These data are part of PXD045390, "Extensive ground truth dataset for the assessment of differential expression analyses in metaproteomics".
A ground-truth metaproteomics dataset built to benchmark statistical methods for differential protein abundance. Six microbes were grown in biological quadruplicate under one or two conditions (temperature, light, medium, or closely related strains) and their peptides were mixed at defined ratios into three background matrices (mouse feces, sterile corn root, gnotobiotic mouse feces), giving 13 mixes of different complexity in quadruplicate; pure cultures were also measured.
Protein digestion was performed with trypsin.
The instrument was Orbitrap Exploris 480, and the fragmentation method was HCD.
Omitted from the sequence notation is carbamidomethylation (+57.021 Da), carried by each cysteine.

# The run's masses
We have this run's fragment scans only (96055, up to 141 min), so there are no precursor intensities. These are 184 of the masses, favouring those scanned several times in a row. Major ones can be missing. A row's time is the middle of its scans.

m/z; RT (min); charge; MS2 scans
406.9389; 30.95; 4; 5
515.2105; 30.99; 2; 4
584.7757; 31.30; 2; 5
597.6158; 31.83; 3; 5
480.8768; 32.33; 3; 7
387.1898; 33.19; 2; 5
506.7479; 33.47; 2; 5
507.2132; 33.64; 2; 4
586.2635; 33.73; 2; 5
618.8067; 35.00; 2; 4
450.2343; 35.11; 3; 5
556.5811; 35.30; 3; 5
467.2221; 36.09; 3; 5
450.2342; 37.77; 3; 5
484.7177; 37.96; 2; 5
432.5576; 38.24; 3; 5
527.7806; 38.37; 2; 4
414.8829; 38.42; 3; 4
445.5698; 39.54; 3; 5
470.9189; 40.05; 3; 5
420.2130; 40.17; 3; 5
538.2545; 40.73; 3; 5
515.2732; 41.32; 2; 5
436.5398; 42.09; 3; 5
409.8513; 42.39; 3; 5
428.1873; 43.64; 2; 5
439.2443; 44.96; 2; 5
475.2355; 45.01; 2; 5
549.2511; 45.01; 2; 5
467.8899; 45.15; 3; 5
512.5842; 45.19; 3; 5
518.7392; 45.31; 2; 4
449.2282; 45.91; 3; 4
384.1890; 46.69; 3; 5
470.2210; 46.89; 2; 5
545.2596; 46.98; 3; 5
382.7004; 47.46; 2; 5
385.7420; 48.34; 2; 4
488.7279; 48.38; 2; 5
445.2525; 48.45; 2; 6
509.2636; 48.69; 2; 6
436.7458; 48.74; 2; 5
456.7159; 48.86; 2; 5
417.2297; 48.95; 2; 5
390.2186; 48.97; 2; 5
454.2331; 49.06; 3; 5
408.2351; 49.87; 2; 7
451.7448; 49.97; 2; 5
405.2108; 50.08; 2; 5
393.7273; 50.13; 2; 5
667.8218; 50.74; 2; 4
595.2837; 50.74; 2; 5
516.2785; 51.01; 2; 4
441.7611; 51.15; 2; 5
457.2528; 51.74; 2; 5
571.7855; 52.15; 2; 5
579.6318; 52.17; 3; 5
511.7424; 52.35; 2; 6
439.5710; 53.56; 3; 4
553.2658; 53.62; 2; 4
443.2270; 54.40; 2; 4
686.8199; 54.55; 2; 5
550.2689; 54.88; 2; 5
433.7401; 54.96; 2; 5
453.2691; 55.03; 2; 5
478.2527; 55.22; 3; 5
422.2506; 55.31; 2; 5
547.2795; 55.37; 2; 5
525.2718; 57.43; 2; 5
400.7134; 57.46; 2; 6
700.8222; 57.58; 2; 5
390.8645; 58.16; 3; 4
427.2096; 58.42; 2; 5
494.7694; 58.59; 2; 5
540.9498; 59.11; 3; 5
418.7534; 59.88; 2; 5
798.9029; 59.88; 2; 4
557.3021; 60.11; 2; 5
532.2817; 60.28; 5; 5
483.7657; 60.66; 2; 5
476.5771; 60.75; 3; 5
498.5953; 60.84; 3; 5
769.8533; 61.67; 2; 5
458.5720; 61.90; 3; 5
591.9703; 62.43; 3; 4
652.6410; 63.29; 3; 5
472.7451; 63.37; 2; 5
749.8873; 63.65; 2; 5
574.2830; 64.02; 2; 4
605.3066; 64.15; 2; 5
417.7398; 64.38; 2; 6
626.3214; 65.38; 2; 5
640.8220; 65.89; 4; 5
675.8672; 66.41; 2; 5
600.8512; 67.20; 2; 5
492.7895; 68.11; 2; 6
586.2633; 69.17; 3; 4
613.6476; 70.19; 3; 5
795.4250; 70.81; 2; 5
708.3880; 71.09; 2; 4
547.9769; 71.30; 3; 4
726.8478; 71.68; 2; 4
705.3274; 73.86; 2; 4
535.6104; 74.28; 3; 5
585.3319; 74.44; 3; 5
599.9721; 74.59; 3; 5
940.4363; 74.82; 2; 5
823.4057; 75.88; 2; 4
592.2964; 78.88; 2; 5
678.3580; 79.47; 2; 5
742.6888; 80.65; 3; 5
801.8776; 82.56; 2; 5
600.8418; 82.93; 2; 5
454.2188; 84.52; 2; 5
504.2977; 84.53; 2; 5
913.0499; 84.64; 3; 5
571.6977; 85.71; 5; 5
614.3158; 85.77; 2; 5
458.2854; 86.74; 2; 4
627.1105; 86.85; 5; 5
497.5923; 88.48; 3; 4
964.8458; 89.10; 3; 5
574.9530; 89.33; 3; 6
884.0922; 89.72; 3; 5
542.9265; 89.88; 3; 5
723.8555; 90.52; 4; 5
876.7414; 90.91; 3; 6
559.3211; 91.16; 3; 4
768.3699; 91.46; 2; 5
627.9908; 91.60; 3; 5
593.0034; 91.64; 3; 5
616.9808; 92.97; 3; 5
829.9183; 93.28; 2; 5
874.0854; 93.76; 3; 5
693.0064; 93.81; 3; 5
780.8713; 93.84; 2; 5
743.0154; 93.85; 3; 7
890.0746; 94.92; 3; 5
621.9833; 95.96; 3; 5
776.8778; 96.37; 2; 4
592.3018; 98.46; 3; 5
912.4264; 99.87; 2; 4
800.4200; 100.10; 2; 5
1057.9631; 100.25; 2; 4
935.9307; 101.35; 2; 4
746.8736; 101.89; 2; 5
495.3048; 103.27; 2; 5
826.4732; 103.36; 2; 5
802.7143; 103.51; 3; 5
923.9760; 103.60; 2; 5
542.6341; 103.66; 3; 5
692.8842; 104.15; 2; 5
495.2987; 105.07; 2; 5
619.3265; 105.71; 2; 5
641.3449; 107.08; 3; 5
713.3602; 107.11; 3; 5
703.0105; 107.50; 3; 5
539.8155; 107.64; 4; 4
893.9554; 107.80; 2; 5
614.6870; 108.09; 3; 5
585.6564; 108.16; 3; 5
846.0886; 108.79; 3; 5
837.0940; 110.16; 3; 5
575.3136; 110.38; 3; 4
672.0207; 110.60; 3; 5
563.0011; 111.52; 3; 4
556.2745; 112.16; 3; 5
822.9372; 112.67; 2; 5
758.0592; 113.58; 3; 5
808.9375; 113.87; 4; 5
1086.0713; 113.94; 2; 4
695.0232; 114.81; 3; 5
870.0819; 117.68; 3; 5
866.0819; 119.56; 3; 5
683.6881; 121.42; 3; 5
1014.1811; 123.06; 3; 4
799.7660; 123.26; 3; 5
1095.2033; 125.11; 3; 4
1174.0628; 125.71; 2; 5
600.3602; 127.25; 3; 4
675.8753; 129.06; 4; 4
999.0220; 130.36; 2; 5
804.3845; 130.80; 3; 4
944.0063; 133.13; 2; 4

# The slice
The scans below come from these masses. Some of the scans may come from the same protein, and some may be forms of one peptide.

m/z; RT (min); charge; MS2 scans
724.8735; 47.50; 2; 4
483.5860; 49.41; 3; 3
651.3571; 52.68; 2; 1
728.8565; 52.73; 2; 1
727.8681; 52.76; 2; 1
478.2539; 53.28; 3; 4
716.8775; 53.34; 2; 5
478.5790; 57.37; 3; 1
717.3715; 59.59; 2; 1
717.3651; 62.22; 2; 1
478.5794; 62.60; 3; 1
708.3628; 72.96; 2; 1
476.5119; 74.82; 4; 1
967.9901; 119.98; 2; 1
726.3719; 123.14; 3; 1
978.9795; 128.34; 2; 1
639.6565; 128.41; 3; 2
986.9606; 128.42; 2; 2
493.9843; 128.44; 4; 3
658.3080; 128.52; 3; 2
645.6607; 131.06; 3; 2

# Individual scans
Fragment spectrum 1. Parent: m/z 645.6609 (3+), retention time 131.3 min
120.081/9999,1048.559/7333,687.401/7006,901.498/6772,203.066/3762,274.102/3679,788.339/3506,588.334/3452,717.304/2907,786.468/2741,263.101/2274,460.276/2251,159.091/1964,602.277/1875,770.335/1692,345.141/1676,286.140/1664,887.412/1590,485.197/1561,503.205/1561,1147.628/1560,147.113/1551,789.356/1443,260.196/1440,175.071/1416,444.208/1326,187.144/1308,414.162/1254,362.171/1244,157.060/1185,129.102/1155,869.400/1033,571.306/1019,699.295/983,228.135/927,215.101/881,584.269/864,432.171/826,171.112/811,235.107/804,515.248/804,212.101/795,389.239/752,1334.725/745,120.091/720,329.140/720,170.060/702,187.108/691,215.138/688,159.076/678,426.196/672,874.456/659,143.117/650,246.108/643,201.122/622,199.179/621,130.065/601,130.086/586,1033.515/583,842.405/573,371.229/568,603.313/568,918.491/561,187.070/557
Assignment: SDAASAVDAVFDVVQAELK, 99%
From: DNA-binding protein HRL53 (P02348, Rhizobium leguminosarum)
Peaks accounted for: immonium F = 120.081 | y1-H2O = 129.102 | y1-NH3 = 130.086 | AV-CO internal = 143.117 | y1 = 147.113 | AS internal = 159.076 | AV internal = 171.112 | a2 = 175.071 | DA internal = 187.070 | VD-CO internal = 187.108 | b2 = 203.066 | VD internal = 215.101 | VQ internal = 228.135 | FD-CO internal = 235.107 | a3 = 246.108 | y2 = 260.196 | FD internal = 263.101 | b3 = 274.102 | AVD internal = 286.140 | b4 = 345.141 | VFD internal = 362.171 | y3-H2O = 371.229 | y3 = 389.239 | b5-H2O = 414.162 | b5 = 432.171 | y4 = 460.276 | b6-H2O = 485.197 | b6 = 503.205 | y5-NH3 = 571.306 | b7-H2O = 584.269 | y5 = 588.334 | b7 = 602.277 | y6 = 687.401 | b8-H2O = 699.295 | b8 = 717.304 | b9-H2O = 770.335 | y7 = 786.468 | b9 = 788.339 | b10-H2O = 869.400 | b10 = 887.412 | y8 = 901.498 | y9 = 1048.559 | y10 = 1147.628

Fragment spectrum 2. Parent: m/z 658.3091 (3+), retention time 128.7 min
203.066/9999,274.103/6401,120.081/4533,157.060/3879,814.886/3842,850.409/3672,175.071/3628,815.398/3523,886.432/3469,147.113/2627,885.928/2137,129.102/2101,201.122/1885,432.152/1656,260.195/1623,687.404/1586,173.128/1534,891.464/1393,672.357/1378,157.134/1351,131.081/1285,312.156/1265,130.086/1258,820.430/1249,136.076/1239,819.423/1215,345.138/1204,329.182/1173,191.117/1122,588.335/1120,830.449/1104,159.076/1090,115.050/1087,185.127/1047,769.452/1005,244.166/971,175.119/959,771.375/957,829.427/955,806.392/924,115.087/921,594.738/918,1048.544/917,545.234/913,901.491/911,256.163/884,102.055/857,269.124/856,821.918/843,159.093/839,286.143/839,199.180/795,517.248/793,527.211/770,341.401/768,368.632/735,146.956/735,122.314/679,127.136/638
Compared with scan 1, this peptide measures about 37.94 Da heavier. Recurring here: that scan's b3, b4, y1, y2, y5, y6, y8 and y9.
Assignment: SDAASAVDAVFDVVQAELK and a calcium ion in place of two protons (+37.947 Da), position not fixed by the fragments, 90%
From: DNA-binding protein HRL53 (P02348, Rhizobium leguminosarum)
Peaks accounted for: immonium E = 102.055 | immonium F = 120.081 | y1-H2O = 129.102 | y1-NH3 = 130.086 | AS-CO internal = 131.081 | y1 = 147.113 | AS internal = 159.076 | a2 = 175.071 | b2 = 203.066 | y2 = 260.195 | b3 = 274.103 | ASAV internal = 329.182 | b4 = 345.138 | y5 = 588.335 | y6 = 687.404 | y7-NH3 = 769.452 | y14++ = 771.375 | y15-NH3++ = 806.392 | y15++ = 814.886 | y16++ = 850.409 | y17++ = 885.928 | y17++ M+1 = 886.432 | y8 = 901.491 | y9 = 1048.544

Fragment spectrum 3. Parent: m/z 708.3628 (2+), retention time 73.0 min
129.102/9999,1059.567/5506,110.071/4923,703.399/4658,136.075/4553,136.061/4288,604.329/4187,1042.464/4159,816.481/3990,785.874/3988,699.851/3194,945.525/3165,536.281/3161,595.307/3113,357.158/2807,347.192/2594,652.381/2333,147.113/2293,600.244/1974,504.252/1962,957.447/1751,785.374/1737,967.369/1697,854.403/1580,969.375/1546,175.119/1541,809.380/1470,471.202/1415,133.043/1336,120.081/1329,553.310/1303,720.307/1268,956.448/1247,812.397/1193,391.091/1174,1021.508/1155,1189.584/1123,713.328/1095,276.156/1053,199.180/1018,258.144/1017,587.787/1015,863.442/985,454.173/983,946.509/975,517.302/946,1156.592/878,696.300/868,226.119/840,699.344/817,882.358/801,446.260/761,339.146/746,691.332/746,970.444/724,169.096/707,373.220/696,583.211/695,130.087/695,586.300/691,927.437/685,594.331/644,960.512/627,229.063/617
Assignment: MN[-17.0265]KNELVSAVAEK, 75%
From: DNA-binding protein HRL53 (P02348, Rhizobium leguminosarum), if the peptide is right
Peaks accounted for: y1-H2O = 129.102 | y1-NH3 = 130.087 | y1 = 147.113 | b2 = 229.063 | y2-H2O = 258.144 | y2 = 276.156 | b3-H2O = 339.146 | y3 = 347.192 | b3 = 357.158 | y4 = 446.260 | b4-NH3 = 454.173 | b4 = 471.202 | y5 = 517.302 | y11++ = 594.331 | b5 = 600.244 | y6 = 604.329 | b6-NH3 = 696.300 | precursor-NH3++ = 699.851 | y7 = 703.399 | b6 = 713.328 | b7 = 812.397 | y8 = 816.481 | y9 = 945.525 | y10 = 1059.567

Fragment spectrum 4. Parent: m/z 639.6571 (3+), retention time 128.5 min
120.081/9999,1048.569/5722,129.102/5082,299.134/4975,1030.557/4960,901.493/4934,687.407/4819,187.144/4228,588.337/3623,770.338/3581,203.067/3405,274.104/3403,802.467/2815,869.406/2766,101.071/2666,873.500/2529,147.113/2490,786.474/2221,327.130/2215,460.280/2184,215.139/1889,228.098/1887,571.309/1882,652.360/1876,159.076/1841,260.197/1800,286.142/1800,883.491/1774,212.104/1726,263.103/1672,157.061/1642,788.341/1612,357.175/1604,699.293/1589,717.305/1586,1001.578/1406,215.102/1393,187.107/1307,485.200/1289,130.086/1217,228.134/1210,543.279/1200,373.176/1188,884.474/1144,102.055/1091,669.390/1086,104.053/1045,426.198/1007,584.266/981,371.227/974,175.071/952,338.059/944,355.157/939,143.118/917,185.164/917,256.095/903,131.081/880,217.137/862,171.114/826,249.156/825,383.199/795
Assignment: no peptide assigned

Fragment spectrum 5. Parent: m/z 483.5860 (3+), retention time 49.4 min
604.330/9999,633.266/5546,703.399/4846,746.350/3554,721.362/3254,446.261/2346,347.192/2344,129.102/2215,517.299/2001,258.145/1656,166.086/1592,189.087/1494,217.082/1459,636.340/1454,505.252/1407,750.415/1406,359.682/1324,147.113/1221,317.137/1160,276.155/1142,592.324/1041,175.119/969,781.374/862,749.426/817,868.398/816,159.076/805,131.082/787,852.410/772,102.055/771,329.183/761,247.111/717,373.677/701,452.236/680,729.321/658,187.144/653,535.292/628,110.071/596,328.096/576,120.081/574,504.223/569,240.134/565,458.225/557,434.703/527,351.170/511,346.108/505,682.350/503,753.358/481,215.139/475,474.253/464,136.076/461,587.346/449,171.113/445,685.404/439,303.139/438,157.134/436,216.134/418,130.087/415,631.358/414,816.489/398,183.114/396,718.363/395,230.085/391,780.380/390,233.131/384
Assignment: M[+15.9949]NKNELVSAVAEK, 99%
From: DNA-binding protein HRL53 (P02348, Rhizobium leguminosarum)
Peaks accounted for: immonium E = 102.055 | y1-H2O = 129.102 | y1-NH3 = 130.087 | SA-CO internal = 131.082 | y1 = 147.113 | SA internal = 159.076 | AV internal = 171.113 | y2-H2O = 258.145 | y2 = 276.155 | b5++ = 317.137 | y3-H2O = 329.183 | y3 = 347.192 | b6++ = 373.677 | y4 = 446.261 | b4 = 504.223 | y5 = 517.299 | y6 = 604.330 | b5 = 633.266 | b6-CH4SO = 682.350 | y7 = 703.399 | b6-NH3 = 729.321 | b6 = 746.350 | y8 = 816.489

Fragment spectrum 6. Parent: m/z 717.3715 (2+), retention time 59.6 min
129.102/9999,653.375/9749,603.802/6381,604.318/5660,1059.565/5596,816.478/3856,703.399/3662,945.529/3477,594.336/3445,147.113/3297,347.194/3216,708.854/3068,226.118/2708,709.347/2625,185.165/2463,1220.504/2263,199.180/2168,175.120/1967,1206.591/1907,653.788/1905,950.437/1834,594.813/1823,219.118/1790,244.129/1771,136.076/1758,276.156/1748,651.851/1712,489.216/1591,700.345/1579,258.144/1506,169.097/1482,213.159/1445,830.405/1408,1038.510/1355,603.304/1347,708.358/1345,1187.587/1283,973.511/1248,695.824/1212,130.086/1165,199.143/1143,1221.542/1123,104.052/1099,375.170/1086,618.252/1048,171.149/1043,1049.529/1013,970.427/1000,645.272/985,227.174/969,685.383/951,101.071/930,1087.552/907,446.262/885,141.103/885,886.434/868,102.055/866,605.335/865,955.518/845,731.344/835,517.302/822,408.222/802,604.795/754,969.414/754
Compared with scan 5, this peptide measures about 15.01 Da lighter. The peaks in common include scan 5's y1, y2, y3, y4, y5, y7 and y8. Moved by the same mass: that scan's b4 to 489.216, b5 to 618.252, b6 to 731.344.
Assignment: MN[+0.9840]KNELVSAVAEK, 99%
From: DNA-binding protein HRL53 (P02348, Rhizobium leguminosarum)
Peaks accounted for: immonium E = 102.055 | immonium M = 104.052 | y1-H2O = 129.102 | y1-NH3 = 130.086 | y1 = 147.113 | y2-H2O = 258.144 | y2 = 276.156 | y3 = 347.194 | b3 = 375.170 | y4 = 446.262 | b4 = 489.216 | y5 = 517.302 | y11++ = 594.336 | b5 = 618.252 | y12++ = 651.851 | y7-H2O = 685.383 | y7 = 703.399 | precursor-H2O++ = 708.358 | precursor-NH3++ = 708.854 | b6 = 731.344 | y8 = 816.478 | b7 = 830.405 | y9 = 945.529 | y10 = 1059.565 | b10 = 1087.552

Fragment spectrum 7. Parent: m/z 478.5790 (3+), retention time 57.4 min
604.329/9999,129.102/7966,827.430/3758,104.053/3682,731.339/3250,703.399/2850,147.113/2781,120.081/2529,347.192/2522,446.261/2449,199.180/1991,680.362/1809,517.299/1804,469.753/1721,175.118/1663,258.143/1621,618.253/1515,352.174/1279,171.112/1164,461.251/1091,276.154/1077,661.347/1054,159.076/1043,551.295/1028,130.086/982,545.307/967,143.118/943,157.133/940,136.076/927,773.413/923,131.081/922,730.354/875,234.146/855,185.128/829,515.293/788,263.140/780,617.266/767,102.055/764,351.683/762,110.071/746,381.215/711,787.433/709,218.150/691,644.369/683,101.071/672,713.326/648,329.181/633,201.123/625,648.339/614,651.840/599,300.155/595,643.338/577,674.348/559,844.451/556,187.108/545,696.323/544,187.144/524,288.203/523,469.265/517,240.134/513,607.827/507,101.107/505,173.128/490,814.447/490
The same neutral mass as scan 6, at another charge, but 2 min earlier. Shared peaks include that scan's b6, y1, y2, y3, y4, y5, y7 and y12++.
Assignment: MN[+0.9840]KNELVSAVAEK, 55%; alternatively MNKN[+0.9840]ELVSAVAEK, 40%
These differ only in where the modification sits.
From: DNA-binding protein HRL53 (P02348, Rhizobium leguminosarum)
Peaks accounted for, taking the likeliest candidate: immonium K = 101.107 | immonium E = 102.055 | immonium M = 104.053 | y1-H2O = 129.102 | y1-NH3 = 130.086 | SA-CO internal = 131.081 | AV-CO internal = 143.118 | y1 = 147.113 | SA internal = 159.076 | AV internal = 171.112 | VS internal = 187.108 | y2-H2O = 258.143 | y2 = 276.154 | VAE internal = 300.155 | y3-H2O = 329.181 | y3 = 347.192 | y4 = 446.261 | y5 = 517.299 | y6 = 604.329 | b5 = 618.253 | y12-NH3++ = 643.338 | y12++ = 651.840 | y7 = 703.399 | b6-H2O = 713.326 | b6 = 731.339

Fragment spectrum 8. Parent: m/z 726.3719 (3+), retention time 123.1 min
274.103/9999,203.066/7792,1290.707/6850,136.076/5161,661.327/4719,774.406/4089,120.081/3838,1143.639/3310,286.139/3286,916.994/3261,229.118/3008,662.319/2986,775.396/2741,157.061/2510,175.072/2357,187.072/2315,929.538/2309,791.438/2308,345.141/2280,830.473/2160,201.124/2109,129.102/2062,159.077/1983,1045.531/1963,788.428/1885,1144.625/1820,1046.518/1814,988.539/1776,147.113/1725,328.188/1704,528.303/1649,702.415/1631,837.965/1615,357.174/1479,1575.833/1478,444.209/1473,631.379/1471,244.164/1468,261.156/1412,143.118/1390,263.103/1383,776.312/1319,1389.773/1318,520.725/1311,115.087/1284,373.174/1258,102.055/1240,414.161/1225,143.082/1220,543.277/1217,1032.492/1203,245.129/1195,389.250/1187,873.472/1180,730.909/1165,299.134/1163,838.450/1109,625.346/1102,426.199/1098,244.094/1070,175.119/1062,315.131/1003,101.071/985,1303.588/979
Compared with scan 1, the neutral mass is about 242.13 Da heavier. The peaks in common include that scan's b2, b3, b4 and y1. Moved by the same mass: that scan's y3 to 631.379 (y5 here), y4 to 702.415 (y6 here), y5 to 830.473 (y7 here), y6 to 929.538 (y8 here), y8 to 1143.639 (y10 here).
Assignment: SDAASAVDAVFDVVQAELKNK, 99%
From: DNA-binding protein HRL53 (P02348, Rhizobium leguminosarum)
Peaks accounted for: immonium Q = 101.071 | immonium E = 102.055 | AA-CO internal = 115.087 | immonium F = 120.081 | y1-H2O = 129.102 | AA internal = 143.082 | y1 = 147.113 | AS internal = 159.077 | a2 = 175.072 | DA internal = 187.072 | b2 = 203.066 | y2 = 261.156 | FD internal = 263.103 | b3 = 274.103 | AVD internal = 286.139 | b4 = 345.141 | AVDA internal = 357.174 | SAVD internal = 373.174 | y3 = 389.250 | b5-H2O = 414.161 | y5 = 631.379 | y6 = 702.415 | y13++ = 730.909 | y14++ = 788.428 | y7 = 830.473 | y15++ = 837.965 | y16++ = 873.472 | y17++ = 916.994 | y8 = 929.538 | y20++ = 1045.531 | y10 = 1143.639 | y11 = 1290.707 | y12 = 1389.773 | y14 = 1575.833

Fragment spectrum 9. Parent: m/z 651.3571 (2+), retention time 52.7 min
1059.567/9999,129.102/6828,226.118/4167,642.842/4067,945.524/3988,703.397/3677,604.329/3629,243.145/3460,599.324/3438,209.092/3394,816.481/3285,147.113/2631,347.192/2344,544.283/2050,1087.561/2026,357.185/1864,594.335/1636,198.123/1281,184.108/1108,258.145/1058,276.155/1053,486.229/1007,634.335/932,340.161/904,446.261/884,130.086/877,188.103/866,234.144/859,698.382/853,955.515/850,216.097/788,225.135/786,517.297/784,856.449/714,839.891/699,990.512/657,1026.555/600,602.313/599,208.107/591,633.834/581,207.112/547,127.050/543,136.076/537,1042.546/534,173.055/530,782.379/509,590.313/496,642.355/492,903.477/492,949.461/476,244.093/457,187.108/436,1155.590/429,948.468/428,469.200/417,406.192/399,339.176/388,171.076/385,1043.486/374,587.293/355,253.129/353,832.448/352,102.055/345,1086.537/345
Against scan 6, this peptide measures about 132.03 Da lighter. Recurring here: that scan's y3, y4, y5, y7, y8, y9, y10 and y11++. Moved by the same mass: scan 6's b3 to 243.145 (b2 here), b4 to 357.185 (b3 here), b5 to 486.229 (b4 here), b7 to 698.382 (b6 here), b10 to 955.515 (b9 here).
Assignment: NKNELVSAVAEK, 99%
From: DNA-binding protein HRL53 (P02348, Rhizobium leguminosarum)
Peaks accounted for: immonium E = 102.055 | y1-H2O = 129.102 | y1-NH3 = 130.086 | y1 = 147.113 | VS internal = 187.108 | NE-CO internal = 216.097 | b2-H2O = 225.135 | b2-NH3 = 226.118 | b2 = 243.145 | NE internal = 244.093 | y2-H2O = 258.145 | y2 = 276.155 | b3-H2O = 339.176 | b3-NH3 = 340.161 | y3 = 347.192 | b3 = 357.185 | y4 = 446.261 | b4-NH3 = 469.200 | b4 = 486.229 | y5 = 517.297 | y11++ = 594.335 | y6 = 604.329 | precursor-H2O++ = 642.355 | precursor-NH3++ = 642.842 | b6 = 698.382 | y7 = 703.397 | y8 = 816.481 | b8 = 856.449 | y9 = 945.524 | b9 = 955.515 | b10 = 1026.555 | y10-NH3 = 1042.546 | y10 = 1059.567 | b11 = 1155.590

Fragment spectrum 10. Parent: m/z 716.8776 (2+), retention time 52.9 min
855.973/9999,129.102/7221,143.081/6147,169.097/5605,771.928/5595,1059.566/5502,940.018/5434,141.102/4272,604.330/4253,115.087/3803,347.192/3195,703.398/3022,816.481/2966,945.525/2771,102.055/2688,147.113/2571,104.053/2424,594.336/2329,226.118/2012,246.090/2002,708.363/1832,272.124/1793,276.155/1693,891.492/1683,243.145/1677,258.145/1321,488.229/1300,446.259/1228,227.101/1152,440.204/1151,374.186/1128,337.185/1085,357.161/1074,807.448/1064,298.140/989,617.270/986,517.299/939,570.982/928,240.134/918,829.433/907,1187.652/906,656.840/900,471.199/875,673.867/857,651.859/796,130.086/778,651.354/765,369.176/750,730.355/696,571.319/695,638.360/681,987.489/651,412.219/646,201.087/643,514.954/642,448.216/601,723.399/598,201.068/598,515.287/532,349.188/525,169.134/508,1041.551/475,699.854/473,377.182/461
Relative to scan 6, the neutral mass is about 0.99 Da lighter. Recurring here: that scan's y3, y4, y5, y7, y8, y9, y10 and y11++. Moved by the same mass, divided by the ion's charge: scan 6's b3 to 374.186, b4 to 488.229, b5 to 617.270, b6 to 730.355, y12++ to 651.354.
Assignment: MNKNELVSAVAEK, 99%
From: DNA-binding protein HRL53 (P02348, Rhizobium leguminosarum)
Peaks accounted for: immonium E = 102.055 | immonium M = 104.053 | y1-H2O = 129.102 | y1-NH3 = 130.086 | y1 = 147.113 | b2 = 246.090 | y2-H2O = 258.145 | y2 = 276.155 | y3 = 347.192 | b3-NH3 = 357.161 | b3 = 374.186 | y4 = 446.259 | b4-NH3 = 471.199 | b4 = 488.229 | y5 = 517.299 | y11++ = 594.336 | y6 = 604.330 | b5 = 617.270 | y12++ = 651.354 | y12++ M+1 = 651.859 | y7 = 703.398 | precursor-NH3++ = 708.363 | b6 = 730.355 | y8 = 816.481 | y9 = 945.525 | b9 = 987.489 | y10-H2O = 1041.551 | y10 = 1059.566 | y11 = 1187.652

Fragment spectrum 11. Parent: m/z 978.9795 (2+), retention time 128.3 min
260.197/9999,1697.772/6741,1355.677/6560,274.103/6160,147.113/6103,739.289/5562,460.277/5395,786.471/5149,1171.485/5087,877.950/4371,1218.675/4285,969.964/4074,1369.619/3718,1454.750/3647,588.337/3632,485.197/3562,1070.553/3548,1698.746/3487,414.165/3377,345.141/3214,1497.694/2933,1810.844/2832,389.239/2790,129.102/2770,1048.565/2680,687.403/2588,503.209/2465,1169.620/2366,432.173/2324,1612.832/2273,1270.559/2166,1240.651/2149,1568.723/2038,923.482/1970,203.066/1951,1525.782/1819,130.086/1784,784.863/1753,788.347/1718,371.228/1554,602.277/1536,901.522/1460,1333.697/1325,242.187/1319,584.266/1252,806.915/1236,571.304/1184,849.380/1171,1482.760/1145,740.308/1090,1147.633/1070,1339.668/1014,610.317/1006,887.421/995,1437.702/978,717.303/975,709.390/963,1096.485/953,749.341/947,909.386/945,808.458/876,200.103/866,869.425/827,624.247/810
Relative to scan 1, this peptide measures about 21.98 Da heavier. The peaks in common include scan 1's b10, y1, y2, y3, y4, y5, y6 and y7. Shifted by that mass: that scan's y8 to 923.482, y9 to 1070.553, y10 to 1169.620.
Assignment: SDAASAVDAVFDVVQAELK with a sodium ion in place of a proton (+21.982 Da); the site is not settled, 90%
From: DNA-binding protein HRL53 (P02348, Rhizobium leguminosarum)
Peaks accounted for: y1-H2O = 129.102 | y1-NH3 = 130.086 | y1 = 147.113 | QA internal = 200.103 | b2 = 203.066 | y2-H2O = 242.187 | y2 = 260.197 | b3 = 274.103 | b4 = 345.141 | y3-H2O = 371.228 | y3 = 389.239 | b5-H2O = 414.165 | b5 = 432.173 | y4 = 460.277 | b6-H2O = 485.197 | b6 = 503.209 | y5-NH3 = 571.304 | b7-H2O = 584.266 | y5 = 588.337 | b7 = 602.277 | y6 = 687.403 | b8 = 717.303 | y7 = 786.471 | b9 = 788.347 | y15++ = 806.915 | y17++ = 877.950 | b10 = 887.421 | y8 = 923.482 | precursor-H2O++ = 969.964 | y9 = 1070.553 | y10 = 1169.620 | b12 = 1171.485 | y11 = 1240.651 | b13 = 1270.559 | y12 = 1355.677 | b14 = 1369.619 | y13 = 1454.750 | b15 = 1497.694 | y14 = 1525.782 | b16 = 1568.723 | y15 = 1612.832 | b17 = 1697.772 | b18 = 1810.844

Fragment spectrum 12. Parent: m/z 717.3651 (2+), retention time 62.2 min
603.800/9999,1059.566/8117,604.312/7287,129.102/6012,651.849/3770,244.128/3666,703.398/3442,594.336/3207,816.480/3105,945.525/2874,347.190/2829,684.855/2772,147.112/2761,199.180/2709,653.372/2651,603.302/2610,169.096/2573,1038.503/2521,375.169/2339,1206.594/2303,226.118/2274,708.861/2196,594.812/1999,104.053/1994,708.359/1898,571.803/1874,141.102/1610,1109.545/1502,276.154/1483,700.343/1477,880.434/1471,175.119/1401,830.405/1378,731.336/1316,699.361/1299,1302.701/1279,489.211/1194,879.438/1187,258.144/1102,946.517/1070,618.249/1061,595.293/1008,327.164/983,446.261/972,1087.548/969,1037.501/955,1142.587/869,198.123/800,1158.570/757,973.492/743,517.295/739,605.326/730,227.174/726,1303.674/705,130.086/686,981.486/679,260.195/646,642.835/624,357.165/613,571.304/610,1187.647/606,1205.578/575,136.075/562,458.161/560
Same precursor as scan 6, but 3 min later. Shared peaks include scan 6's y4, y5, y7, y8, y9, y10, y11++ and y12++.
Assignment: MN[+0.9840]KNELVSAVAEK, 99%
From: DNA-binding protein HRL53 (P02348, Rhizobium leguminosarum)
Peaks accounted for: immonium M = 104.053 | y1-H2O = 129.102 | y1-NH3 = 130.086 | y1 = 147.112 | N[+0.9840]K internal = 244.128 | y2-H2O = 258.144 | y2 = 276.154 | y3 = 347.190 | b3-H2O = 357.165 | b3 = 375.169 | y4 = 446.261 | b4 = 489.211 | y5 = 517.295 | y11++ = 594.336 | b5 = 618.249 | y12-H2O++ = 642.835 | y12++ = 651.849 | y7 = 703.398 | precursor-H2O++ = 708.359 | precursor-NH3++ = 708.861 | b6 = 731.336 | y8 = 816.480 | b7 = 830.405 | y9 = 945.525 | y10 = 1059.566 | b10 = 1087.548 | b11 = 1158.570 | y11 = 1187.647 | y12 = 1302.701

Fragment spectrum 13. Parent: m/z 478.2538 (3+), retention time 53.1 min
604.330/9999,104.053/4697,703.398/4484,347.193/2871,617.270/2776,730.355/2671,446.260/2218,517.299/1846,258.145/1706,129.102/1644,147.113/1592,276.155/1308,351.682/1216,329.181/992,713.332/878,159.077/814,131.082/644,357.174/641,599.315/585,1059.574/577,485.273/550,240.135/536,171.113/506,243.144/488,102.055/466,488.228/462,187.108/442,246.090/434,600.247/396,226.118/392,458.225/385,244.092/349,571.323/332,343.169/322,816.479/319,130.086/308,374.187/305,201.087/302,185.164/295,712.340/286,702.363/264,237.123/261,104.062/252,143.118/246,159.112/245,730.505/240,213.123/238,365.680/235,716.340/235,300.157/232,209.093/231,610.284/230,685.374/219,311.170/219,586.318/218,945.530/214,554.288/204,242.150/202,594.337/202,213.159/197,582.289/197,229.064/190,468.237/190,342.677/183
The same neutral mass as scan 10, at another charge and at about the same time. Recurring here: that scan's y4, y5, y6, y7, y8, y9, y10 and y11++.
Assignment: MNKNELVSAVAEK, 99%
From: DNA-binding protein HRL53 (P02348, Rhizobium leguminosarum)
Peaks accounted for: immonium E = 102.055 | immonium M = 104.053 | y1-H2O = 129.102 | y1-NH3 = 130.086 | SA-CO internal = 131.082 | AV-CO internal = 143.118 | y1 = 147.113 | SA internal = 159.077 | VS-CO internal = 159.112 | AV internal = 171.113 | LV-CO internal = 185.164 | VS internal = 187.108 | AE internal = 201.087 | LV internal = 213.159 | b2-NH3 = 229.064 | AVA internal = 242.150 | NK internal = 243.144 | NE internal = 244.092 | b2 = 246.090 | y2-H2O = 258.145 | y2 = 276.155 | VAE internal = 300.157 | y3-H2O = 329.181 | y3 = 347.193 | NEL internal = 357.174 | b6++ = 365.680 | b3 = 374.187 | y4 = 446.260 | KNEL internal = 485.273 | b4 = 488.228 | y5 = 517.299 | y6-H2O = 586.318 | y11++ = 594.337 | b5-NH3 = 600.247 | y6 = 604.330 | b5 = 617.270 | a6 = 702.363 | y7 = 703.398 | b6-H2O = 712.340 | b6-NH3 = 713.332 | b6 = 730.355 | y8 = 816.479 | y9 = 945.530 | y10 = 1059.574

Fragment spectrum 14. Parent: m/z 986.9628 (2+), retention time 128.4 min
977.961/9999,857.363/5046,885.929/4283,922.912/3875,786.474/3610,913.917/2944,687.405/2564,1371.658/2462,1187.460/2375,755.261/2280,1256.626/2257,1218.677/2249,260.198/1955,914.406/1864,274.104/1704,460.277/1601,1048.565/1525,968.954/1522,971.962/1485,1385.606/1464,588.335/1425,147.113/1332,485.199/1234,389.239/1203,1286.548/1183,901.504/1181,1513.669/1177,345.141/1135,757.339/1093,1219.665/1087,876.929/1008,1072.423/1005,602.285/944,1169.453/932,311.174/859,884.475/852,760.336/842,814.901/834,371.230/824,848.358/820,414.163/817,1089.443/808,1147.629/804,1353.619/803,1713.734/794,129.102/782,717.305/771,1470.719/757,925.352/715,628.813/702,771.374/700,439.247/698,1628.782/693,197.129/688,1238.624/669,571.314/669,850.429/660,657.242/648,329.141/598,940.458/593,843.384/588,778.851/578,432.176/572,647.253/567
Same neutral mass as scan 2, at another charge and at about the same time. The peaks in common include scan 2's y5, y6, y8, y9, y14++, y15++, y16++ and y17++.
Assignment: SDAASAVDAVFDVVQAELK and a calcium ion in place of two protons (+37.947 Da), position not fixed by the fragments, 90%
From: DNA-binding protein HRL53 (P02348, Rhizobium leguminosarum)
Peaks accounted for: y1-H2O = 129.102 | y1 = 147.113 | y2 = 260.198 | b3 = 274.104 | b4 = 345.141 | y3-H2O = 371.230 | y3 = 389.239 | b5-H2O = 414.163 | b5 = 432.176 | y4 = 460.277 | b6-H2O = 485.199 | y5-NH3 = 571.314 | y5 = 588.335 | b7 = 602.285 | y6 = 687.405 | b8 = 755.261 | y14++ = 771.374 | y7 = 786.474 | y15++ = 814.901 | y16++ = 850.429 | y17-H2O++ = 876.929 | y8-NH3 = 884.475 | y17++ = 885.929 | y8 = 901.504 | b10 = 925.352 | precursor-H2O++ = 977.961 | y9 = 1048.565 | b11 = 1072.423 | y10 = 1147.629 | b12-H2O = 1169.453 | b12 = 1187.460 | y11 = 1218.677 | y12-H2O = 1353.619 | y12 = 1371.658 | b14 = 1385.606 | y13 = 1470.719 | b15 = 1513.669 | y15 = 1628.782 | b17 = 1713.734

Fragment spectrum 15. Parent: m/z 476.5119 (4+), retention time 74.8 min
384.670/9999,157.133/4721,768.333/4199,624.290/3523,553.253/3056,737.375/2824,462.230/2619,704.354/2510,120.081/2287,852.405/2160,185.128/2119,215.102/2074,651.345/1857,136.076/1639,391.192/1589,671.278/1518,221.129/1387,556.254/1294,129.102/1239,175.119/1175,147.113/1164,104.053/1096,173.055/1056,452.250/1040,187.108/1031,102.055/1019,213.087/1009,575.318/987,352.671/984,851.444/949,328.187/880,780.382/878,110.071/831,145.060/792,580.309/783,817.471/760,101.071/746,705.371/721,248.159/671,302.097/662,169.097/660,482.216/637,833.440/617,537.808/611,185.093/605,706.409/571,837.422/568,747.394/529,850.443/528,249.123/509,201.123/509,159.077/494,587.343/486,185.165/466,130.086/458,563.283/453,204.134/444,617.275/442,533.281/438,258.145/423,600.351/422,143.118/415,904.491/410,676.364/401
Against scan 10, the neutral mass is about 470.28 Da heavier. The peaks in common include that scan's b5 and y1. Shifted by that mass: that scan's y3 to 817.471 (y8 here).
Assignment: MNKNELVSAVAEKAGLTK, 90%
From: DNA-binding protein HRL53 (P02348, Rhizobium leguminosarum)
Peaks accounted for: immonium E = 102.055 | immonium M = 104.053 | y1-H2O = 129.102 | y1-NH3 = 130.086 | y1 = 147.113 | y4-NH3++ = 201.123 | y2 = 248.159 | y11++ = 537.808 | y12++ = 587.343 | b5 = 617.275 | y8 = 817.471
Probable co-eluting peptide: VDLAACFR (2+, m/z 476.24): y1 = 175.119 | b2 = 215.102 | b3 = 328.187 | y3 = 482.216 | y4 = 553.253 | y5 = 624.290 | y6 = 737.375 | y7 = 852.405

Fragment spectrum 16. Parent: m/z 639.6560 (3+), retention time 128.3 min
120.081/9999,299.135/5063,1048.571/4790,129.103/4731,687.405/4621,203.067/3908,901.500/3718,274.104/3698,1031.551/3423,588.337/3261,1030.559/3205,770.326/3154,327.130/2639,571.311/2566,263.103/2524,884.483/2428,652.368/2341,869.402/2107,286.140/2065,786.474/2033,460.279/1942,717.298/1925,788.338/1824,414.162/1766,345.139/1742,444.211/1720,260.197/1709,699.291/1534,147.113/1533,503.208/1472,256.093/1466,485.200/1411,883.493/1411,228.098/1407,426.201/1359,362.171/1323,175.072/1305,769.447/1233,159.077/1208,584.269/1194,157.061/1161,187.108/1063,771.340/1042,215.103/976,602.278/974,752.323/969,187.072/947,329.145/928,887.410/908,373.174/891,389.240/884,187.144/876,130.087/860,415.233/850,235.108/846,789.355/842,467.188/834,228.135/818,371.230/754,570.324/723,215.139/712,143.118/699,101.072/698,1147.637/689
Compared with scan 1, this peptide measures about 18.01 Da lighter. Recurring here: scan 1's y3, y4, y5, y6, y7, y8, y9 and y10. Shifted by that mass: that scan's b8 to 699.291, b9 to 770.326, b10 to 869.402.
Assignment: SDAASAVD[-18.0106]AVFDVVQAELK, 80%; alternatively SDAAS[-18.0106]AVDAVFDVVQAELK, 5%
These differ only in where the modification sits.
From: DNA-binding protein HRL53 (P02348, Rhizobium leguminosarum)
Peaks accounted for, taking the likeliest candidate: immonium Q = 101.072 | immonium F = 120.081 | y1-H2O = 129.103 | y1-NH3 = 130.087 | y1 = 147.113 | AS internal = 159.077 | a2 = 175.072 | DA internal = 187.072 | DV-CO internal = 187.108 | b2 = 203.067 | DV internal = 215.103 | VQ internal = 228.135 | FD-CO internal = 235.108 | b3-H2O = 256.093 | y2 = 260.197 | FD internal = 263.103 | b3 = 274.104 | b4-H2O = 327.130 | QAE internal = 329.145 | b4 = 345.139 | VFD internal = 362.171 | y3-H2O = 371.230 | y3 = 389.240 | b5-H2O = 414.162 | y4 = 460.279 | b6-H2O = 485.200 | b6 = 503.208 | y5-H2O = 570.324 | y5-NH3 = 571.311 | b7-H2O = 584.269 | y5 = 588.337 | b7 = 602.278 | y6 = 687.405 | b8 = 699.291 | b9-H2O = 752.323 | y7-NH3 = 769.447 | b9 = 770.326 | y7 = 786.474 | b10 = 869.402 | y8-H2O = 883.493 | y8 = 901.500 | y9-H2O = 1030.559 | y9-NH3 = 1031.551 | y9 = 1048.571 | y10 = 1147.637

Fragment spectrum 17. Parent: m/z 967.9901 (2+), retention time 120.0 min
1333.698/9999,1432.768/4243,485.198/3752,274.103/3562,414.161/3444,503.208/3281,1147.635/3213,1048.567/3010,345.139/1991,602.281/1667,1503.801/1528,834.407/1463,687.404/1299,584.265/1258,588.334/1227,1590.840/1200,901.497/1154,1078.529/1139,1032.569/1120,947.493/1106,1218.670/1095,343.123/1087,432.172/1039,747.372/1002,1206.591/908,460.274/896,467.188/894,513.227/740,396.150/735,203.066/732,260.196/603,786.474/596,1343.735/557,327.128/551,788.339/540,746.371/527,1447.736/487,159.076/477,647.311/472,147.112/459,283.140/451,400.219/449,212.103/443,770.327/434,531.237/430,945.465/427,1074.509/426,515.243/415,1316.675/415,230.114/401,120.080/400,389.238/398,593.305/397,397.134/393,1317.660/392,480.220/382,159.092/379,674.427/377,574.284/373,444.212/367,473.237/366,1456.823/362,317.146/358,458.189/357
Same neutral mass as scan 1, at another charge, but 11 min earlier. The peaks in common include scan 1's y3, y4, y5, y6, y7, y8, y9 and y10.
Assignment: SDAASAVDAVFDVVQAELK, 99%
From: DNA-binding protein HRL53 (P02348, Rhizobium leguminosarum)
Peaks accounted for: immonium F = 120.080 | y1 = 147.112 | AS internal = 159.076 | b2 = 203.066 | AAS-H2O internal = 212.103 | AAS internal = 230.114 | y2 = 260.196 | b3 = 274.103 | a4 = 317.146 | b4-H2O = 327.128 | b4 = 345.139 | y3 = 389.238 | b5-H2O = 414.161 | b5 = 432.172 | y4 = 460.274 | b6-H2O = 485.198 | b6 = 503.208 | a7 = 574.284 | b7-H2O = 584.265 | y5 = 588.334 | b7 = 602.281 | y6 = 687.404 | b9-H2O = 770.327 | y7 = 786.474 | b9 = 788.339 | y8 = 901.497 | y9 = 1048.567 | y10 = 1147.635 | y11 = 1218.670 | y12-NH3 = 1316.675 | y12 = 1333.698 | y13 = 1432.768 | y14 = 1503.801 | y15 = 1590.840

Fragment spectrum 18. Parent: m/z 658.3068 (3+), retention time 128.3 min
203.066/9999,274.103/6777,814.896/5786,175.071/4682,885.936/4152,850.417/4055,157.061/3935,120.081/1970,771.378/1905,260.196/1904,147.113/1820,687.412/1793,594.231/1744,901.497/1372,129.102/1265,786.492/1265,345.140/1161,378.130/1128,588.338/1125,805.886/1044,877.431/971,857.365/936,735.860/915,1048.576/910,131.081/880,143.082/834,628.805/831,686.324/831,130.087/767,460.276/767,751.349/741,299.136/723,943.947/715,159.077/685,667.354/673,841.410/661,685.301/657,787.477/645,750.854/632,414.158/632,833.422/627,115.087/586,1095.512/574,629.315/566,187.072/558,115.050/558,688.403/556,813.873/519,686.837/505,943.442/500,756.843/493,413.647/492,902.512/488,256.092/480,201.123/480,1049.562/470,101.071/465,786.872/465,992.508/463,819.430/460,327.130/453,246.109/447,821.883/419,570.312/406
The same precursor as scan 2 and at about the same time. The peaks in common include that scan's y2, y5, y6, y8, y14++, y15++, y16++ and y17++.
Assignment: SDAASAVDAVFDVVQAELK with a calcium ion in place of two protons (+37.947 Da); the site is not settled, 90%
From: DNA-binding protein HRL53 (P02348, Rhizobium leguminosarum)
Peaks accounted for: immonium Q = 101.071 | AA-CO internal = 115.087 | immonium F = 120.081 | y1-H2O = 129.102 | y1-NH3 = 130.087 | AS-CO internal = 131.081 | AA internal = 143.082 | y1 = 147.113 | AS internal = 159.077 | a2 = 175.071 | DA internal = 187.072 | b2 = 203.066 | a3 = 246.109 | b3-H2O = 256.092 | y2 = 260.196 | b3 = 274.103 | b4-H2O = 327.130 | b4 = 345.140 | b5-H2O = 414.158 | y4 = 460.276 | y5 = 588.338 | y12++ = 686.324 | y6 = 687.412 | y13++ = 735.860 | y14++ = 771.378 | y15-H2O++ = 805.886 | y15++ = 814.896 | y16-H2O++ = 841.410 | y16++ = 850.417 | y17-NH3++ = 877.431 | y17++ = 885.936 | y8 = 901.497 | y18++ = 943.442 | y18++ M+1 = 943.947 | y9 = 1048.576

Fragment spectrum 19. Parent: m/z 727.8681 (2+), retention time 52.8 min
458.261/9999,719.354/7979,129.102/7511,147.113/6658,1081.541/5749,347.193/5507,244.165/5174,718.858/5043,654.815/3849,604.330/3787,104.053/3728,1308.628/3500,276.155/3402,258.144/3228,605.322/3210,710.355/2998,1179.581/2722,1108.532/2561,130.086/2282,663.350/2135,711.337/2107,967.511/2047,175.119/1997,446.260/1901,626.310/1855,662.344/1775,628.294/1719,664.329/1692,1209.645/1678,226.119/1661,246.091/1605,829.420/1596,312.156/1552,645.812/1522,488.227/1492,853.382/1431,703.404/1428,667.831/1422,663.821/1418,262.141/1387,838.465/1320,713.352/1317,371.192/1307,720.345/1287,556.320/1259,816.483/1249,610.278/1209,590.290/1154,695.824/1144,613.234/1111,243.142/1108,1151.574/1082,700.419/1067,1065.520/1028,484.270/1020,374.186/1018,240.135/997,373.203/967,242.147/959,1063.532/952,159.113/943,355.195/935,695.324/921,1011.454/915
Against scan 10, this peptide measures about 21.98 Da heavier. Recurring here: that scan's b4, y1, y2, y3, y4, y6, y7 and y8. Shifted by that mass, divided by the ion's charge: that scan's y9 to 967.511, y10 to 1081.541, y11 to 1209.645, y11++ to 605.322, y12++ to 662.344.
Assignment: MNKNELVSAVAEK with a sodium ion in place of a proton (+21.982 Da) (unlocalised), 90%
From: DNA-binding protein HRL53 (P02348, Rhizobium leguminosarum)
Peaks accounted for: immonium M = 104.053 | y1-H2O = 129.102 | y1-NH3 = 130.086 | y1 = 147.113 | AVA internal = 242.147 | b2 = 246.091 | y2-H2O = 258.144 | y2 = 276.155 | y3 = 347.193 | AVAE internal = 371.192 | b3 = 374.186 | y4 = 446.260 | b4 = 488.227 | b11++ = 590.290 | y6 = 604.330 | y11++ = 605.322 | b12-H2O++ = 645.812 | b12++ = 654.815 | y12++ = 662.344 | y7 = 703.404 | precursor-H2O++ = 718.858 | precursor-NH3++ = 719.354 | y8 = 816.483 | y9 = 967.511 | y10-H2O = 1063.532 | y10 = 1081.541 | b10 = 1108.532 | b11 = 1179.581 | y11 = 1209.645 | b12 = 1308.628

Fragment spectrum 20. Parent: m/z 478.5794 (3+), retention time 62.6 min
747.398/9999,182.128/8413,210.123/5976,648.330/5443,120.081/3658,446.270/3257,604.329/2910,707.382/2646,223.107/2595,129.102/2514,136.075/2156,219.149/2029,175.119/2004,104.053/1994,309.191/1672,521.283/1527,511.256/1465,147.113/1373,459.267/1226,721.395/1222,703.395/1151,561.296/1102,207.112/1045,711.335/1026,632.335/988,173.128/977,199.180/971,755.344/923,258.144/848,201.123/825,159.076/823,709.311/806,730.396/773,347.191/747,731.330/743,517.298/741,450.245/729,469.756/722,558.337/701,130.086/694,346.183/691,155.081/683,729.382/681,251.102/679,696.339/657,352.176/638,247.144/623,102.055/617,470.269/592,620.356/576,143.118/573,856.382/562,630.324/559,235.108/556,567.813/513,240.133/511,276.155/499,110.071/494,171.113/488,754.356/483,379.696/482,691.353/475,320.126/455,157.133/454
Same neutral mass as scan 12, in a different charge state and at about the same time. Shared peaks include that scan's b6, y1, y2, y3, y5 and y7.
Assignment: MN[+0.9840]KNELVSAVAEK, 50%; alternatively MNKN[+0.9840]ELVSAVAEK, 40%
These differ only in where the modification sits.
From: DNA-binding protein HRL53 (P02348, Rhizobium leguminosarum)
Peaks accounted for, taking the likeliest candidate: immonium E = 102.055 | immonium M = 104.053 | y1-H2O = 129.102 | y1-NH3 = 130.086 | y1 = 147.113 | y2-H2O = 258.144 | y2 = 276.155 | y3 = 347.191 | y5 = 517.298 | y10-H2O++ = 521.283 | y6 = 604.329 | y7 = 703.395 | b6 = 731.330

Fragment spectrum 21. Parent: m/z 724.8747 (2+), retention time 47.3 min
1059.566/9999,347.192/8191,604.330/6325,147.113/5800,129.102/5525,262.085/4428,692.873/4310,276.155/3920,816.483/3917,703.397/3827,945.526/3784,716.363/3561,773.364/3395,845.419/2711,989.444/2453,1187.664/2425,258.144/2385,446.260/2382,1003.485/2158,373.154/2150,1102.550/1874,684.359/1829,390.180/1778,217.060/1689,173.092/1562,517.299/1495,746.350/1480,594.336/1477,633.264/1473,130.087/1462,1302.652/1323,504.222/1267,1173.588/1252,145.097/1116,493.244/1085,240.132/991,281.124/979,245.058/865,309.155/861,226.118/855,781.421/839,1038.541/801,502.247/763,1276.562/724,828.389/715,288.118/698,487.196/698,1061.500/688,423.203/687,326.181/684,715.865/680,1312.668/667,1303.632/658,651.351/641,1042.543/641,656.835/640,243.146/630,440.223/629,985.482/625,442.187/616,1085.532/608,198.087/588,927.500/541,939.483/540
Same neutral mass as scan 5, in a different charge state, but 2 min earlier. Shared peaks include that scan's y1, y2, y3, y4, y5, y6, y7 and y8.
Assignment: M[+15.9949]NKNELVSAVAEK, 99%
From: DNA-binding protein HRL53 (P02348, Rhizobium leguminosarum)
Peaks accounted for: y1-H2O = 129.102 | y1-NH3 = 130.087 | y1 = 147.113 | b2-CH4SO = 198.087 | NK internal = 243.146 | b2-NH3 = 245.058 | y2-H2O = 258.144 | b2 = 262.085 | y2 = 276.155 | b3-CH4SO = 326.181 | y3 = 347.192 | b3-NH3 = 373.154 | b3 = 390.180 | b4-CH4SO = 440.223 | y4 = 446.260 | b4-NH3 = 487.196 | b9-H2O++ = 493.244 | b9++ = 502.247 | b4 = 504.222 | y5 = 517.299 | y11++ = 594.336 | y6 = 604.330 | b5 = 633.264 | y12++ = 651.351 | precursor-CH4SO++ = 692.873 | y7 = 703.397 | precursor-H2O++ = 715.865 | precursor-NH3++ = 716.363 | b6 = 746.350 | b7-CH4SO = 781.421 | y8 = 816.483 | b7-NH3 = 828.389 | b7 = 845.419 | b9-CH4SO = 939.483 | y9 = 945.526 | b9-H2O = 985.482 | b9 = 1003.485 | y10-NH3 = 1042.543 | y10 = 1059.566 | b10-NH3 = 1085.532 | b10 = 1102.550 | b11 = 1173.588 | y11 = 1187.664

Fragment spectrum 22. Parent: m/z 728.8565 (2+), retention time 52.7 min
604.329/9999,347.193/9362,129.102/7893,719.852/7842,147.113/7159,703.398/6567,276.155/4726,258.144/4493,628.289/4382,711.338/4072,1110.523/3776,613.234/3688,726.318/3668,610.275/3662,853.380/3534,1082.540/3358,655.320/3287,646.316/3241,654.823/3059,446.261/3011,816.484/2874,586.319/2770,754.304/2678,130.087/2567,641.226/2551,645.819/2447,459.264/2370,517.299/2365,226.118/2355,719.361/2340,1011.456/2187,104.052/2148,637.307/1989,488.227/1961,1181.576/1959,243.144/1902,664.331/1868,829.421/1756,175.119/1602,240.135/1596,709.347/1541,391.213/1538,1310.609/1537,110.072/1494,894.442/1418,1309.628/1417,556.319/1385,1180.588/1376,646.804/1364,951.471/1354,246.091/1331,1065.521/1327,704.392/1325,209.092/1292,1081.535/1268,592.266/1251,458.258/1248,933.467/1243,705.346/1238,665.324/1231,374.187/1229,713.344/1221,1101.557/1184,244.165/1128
Compared with scan 10, this peptide measures about 23.96 Da heavier. Recurring here: that scan's y1, y2, y3, y4, y5, y6, y7 and y8. Shifted by that mass: scan 10's b5 to 641.226, b6 to 754.304, b9 to 1011.456.
Assignment: MNKNELVSAVAEK plus an aluminium ion in place of three protons (+23.958 Da), site not determined, 90%
From: DNA-binding protein HRL53 (P02348, Rhizobium leguminosarum)
Peaks accounted for: immonium M = 104.052 | y1-H2O = 129.102 | y1-NH3 = 130.087 | y1 = 147.113 | NK internal = 243.144 | b2 = 246.091 | y2-H2O = 258.144 | y2 = 276.155 | y3 = 347.193 | b3 = 374.187 | y4 = 446.261 | b4 = 488.227 | y5 = 517.299 | y6-H2O = 586.319 | y6 = 604.329 | a5 = 613.234 | b5 = 641.226 | b12-H2O++ = 646.804 | y12-NH3++ = 654.823 | y12-NH3++ M+1 = 655.320 | y7 = 703.398 | precursor-H2O++ = 719.852 | a6 = 726.318 | b6 = 754.304 | y8 = 816.484 | b7 = 853.380 | y9-H2O = 951.471 | b9 = 1011.456 | y10-H2O = 1065.521 | b10 = 1110.523 | b11 = 1181.576 | b12 = 1310.609

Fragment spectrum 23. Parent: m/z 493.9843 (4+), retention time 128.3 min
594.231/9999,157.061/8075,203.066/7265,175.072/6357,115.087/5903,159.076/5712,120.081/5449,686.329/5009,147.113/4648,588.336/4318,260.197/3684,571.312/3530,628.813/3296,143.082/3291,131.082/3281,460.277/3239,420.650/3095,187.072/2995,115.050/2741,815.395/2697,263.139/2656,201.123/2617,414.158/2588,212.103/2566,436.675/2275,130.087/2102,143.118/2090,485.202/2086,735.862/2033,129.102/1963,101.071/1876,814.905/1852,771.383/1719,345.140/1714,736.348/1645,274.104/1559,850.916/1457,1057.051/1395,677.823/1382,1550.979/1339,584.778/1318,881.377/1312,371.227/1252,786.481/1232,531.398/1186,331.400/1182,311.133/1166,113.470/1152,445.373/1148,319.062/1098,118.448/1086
The same neutral mass as scan 2, at another charge and at about the same time. A modification may sit on another residue here, which would move the fragments between the two sites. Shared peaks include scan 2's b2, b3, b4, y1, y2, y5, y14++ and y15++.
Assignment: SDAASAVDAVFDVVQAELK and a calcium ion in place of two protons (+37.947 Da), position not fixed by the fragments, 90%
From: DNA-binding protein HRL53 (P02348, Rhizobium leguminosarum)
Peaks accounted for: immonium Q = 101.071 | AA-CO internal = 115.087 | immonium F = 120.081 | y1-H2O = 129.102 | y1-NH3 = 130.087 | AS-CO internal = 131.082 | AA internal = 143.082 | y1 = 147.113 | AS internal = 159.076 | a2 = 175.072 | DA internal = 187.072 | b2 = 203.066 | y2 = 260.197 | b3 = 274.104 | b4 = 345.140 | y3-H2O = 371.227 | b5-H2O = 414.158 | y4 = 460.277 | b6-H2O = 485.202 | y5-NH3 = 571.312 | y10-NH3++ = 584.778 | y5 = 588.336 | y11++ = 628.813 | y12-NH3++ = 677.823 | y12++ = 686.329 | y13++ = 735.862 | y14++ = 771.383 | y7 = 786.481 | y15++ = 814.905

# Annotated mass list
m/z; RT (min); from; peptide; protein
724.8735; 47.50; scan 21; M[+15.9949]NKNELVSAVAEK; DNA-binding protein HRL53 (P02348)
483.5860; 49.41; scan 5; M[+15.9949]NKNELVSAVAEK; DNA-binding protein HRL53 (P02348)
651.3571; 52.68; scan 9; NKNELVSAVAEK; DNA-binding protein HRL53 (P02348)
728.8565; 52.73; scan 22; MNKNELVSAVAEK and an aluminium ion in place of three protons (+23.958 Da), position not fixed by the fragments; DNA-binding protein HRL53 (P02348)
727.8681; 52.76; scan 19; MNKNELVSAVAEK, carrying a sodium ion in place of a proton (+21.982 Da) at an undetermined site; DNA-binding protein HRL53 (P02348)
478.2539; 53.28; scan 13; MNKNELVSAVAEK; DNA-binding protein HRL53 (P02348)
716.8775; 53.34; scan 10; MNKNELVSAVAEK; DNA-binding protein HRL53 (P02348)
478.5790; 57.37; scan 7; MN[+0.9840]KNELVSAVAEK (site uncertain); DNA-binding protein HRL53 (P02348)
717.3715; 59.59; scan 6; MN[+0.9840]KNELVSAVAEK; DNA-binding protein HRL53 (P02348)
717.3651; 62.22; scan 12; MN[+0.9840]KNELVSAVAEK; DNA-binding protein HRL53 (P02348)
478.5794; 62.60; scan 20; MN[+0.9840]KNELVSAVAEK (site uncertain); DNA-binding protein HRL53 (P02348)
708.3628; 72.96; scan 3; MN[-17.0265]KNELVSAVAEK (uncertain); DNA-binding protein HRL53 (P02348), if the peptide is right
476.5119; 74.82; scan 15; MNKNELVSAVAEKAGLTK; DNA-binding protein HRL53 (P02348)
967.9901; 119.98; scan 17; SDAASAVDAVFDVVQAELK; DNA-binding protein HRL53 (P02348)
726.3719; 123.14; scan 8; SDAASAVDAVFDVVQAELKNK; DNA-binding protein HRL53 (P02348)
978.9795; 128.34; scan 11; SDAASAVDAVFDVVQAELK with a sodium ion in place of a proton (+21.982 Da) (unlocalised); DNA-binding protein HRL53 (P02348)
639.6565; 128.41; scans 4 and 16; SDAASAVD[-18.0106]AVFDVVQAELK (site uncertain); DNA-binding protein HRL53 (P02348)
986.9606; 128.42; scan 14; SDAASAVDAVFDVVQAELK plus a calcium ion in place of two protons (+37.947 Da), site not determined; DNA-binding protein HRL53 (P02348)
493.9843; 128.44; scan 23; SDAASAVDAVFDVVQAELK, carrying a calcium ion in place of two protons (+37.947 Da) at an undetermined site; DNA-binding protein HRL53 (P02348)
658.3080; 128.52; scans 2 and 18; SDAASAVDAVFDVVQAELK plus a calcium ion in place of two protons (+37.947 Da), site not determined; DNA-binding protein HRL53 (P02348)
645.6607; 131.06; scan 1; SDAASAVDAVFDVVQAELK; DNA-binding protein HRL53 (P02348)

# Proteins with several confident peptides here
- Scans 1, 2, 5, 6, 7, 8, 9, 10, 11, 12, 13, 14, 15, 16, 17, 18, 19, 20, 21, 22 and 23: 5 peptides of DNA-binding protein HRL53 (P02348, Rhizobium leguminosarum). These scans cover residues 1-39 of its 91 residues. Scan 3 may belong here too.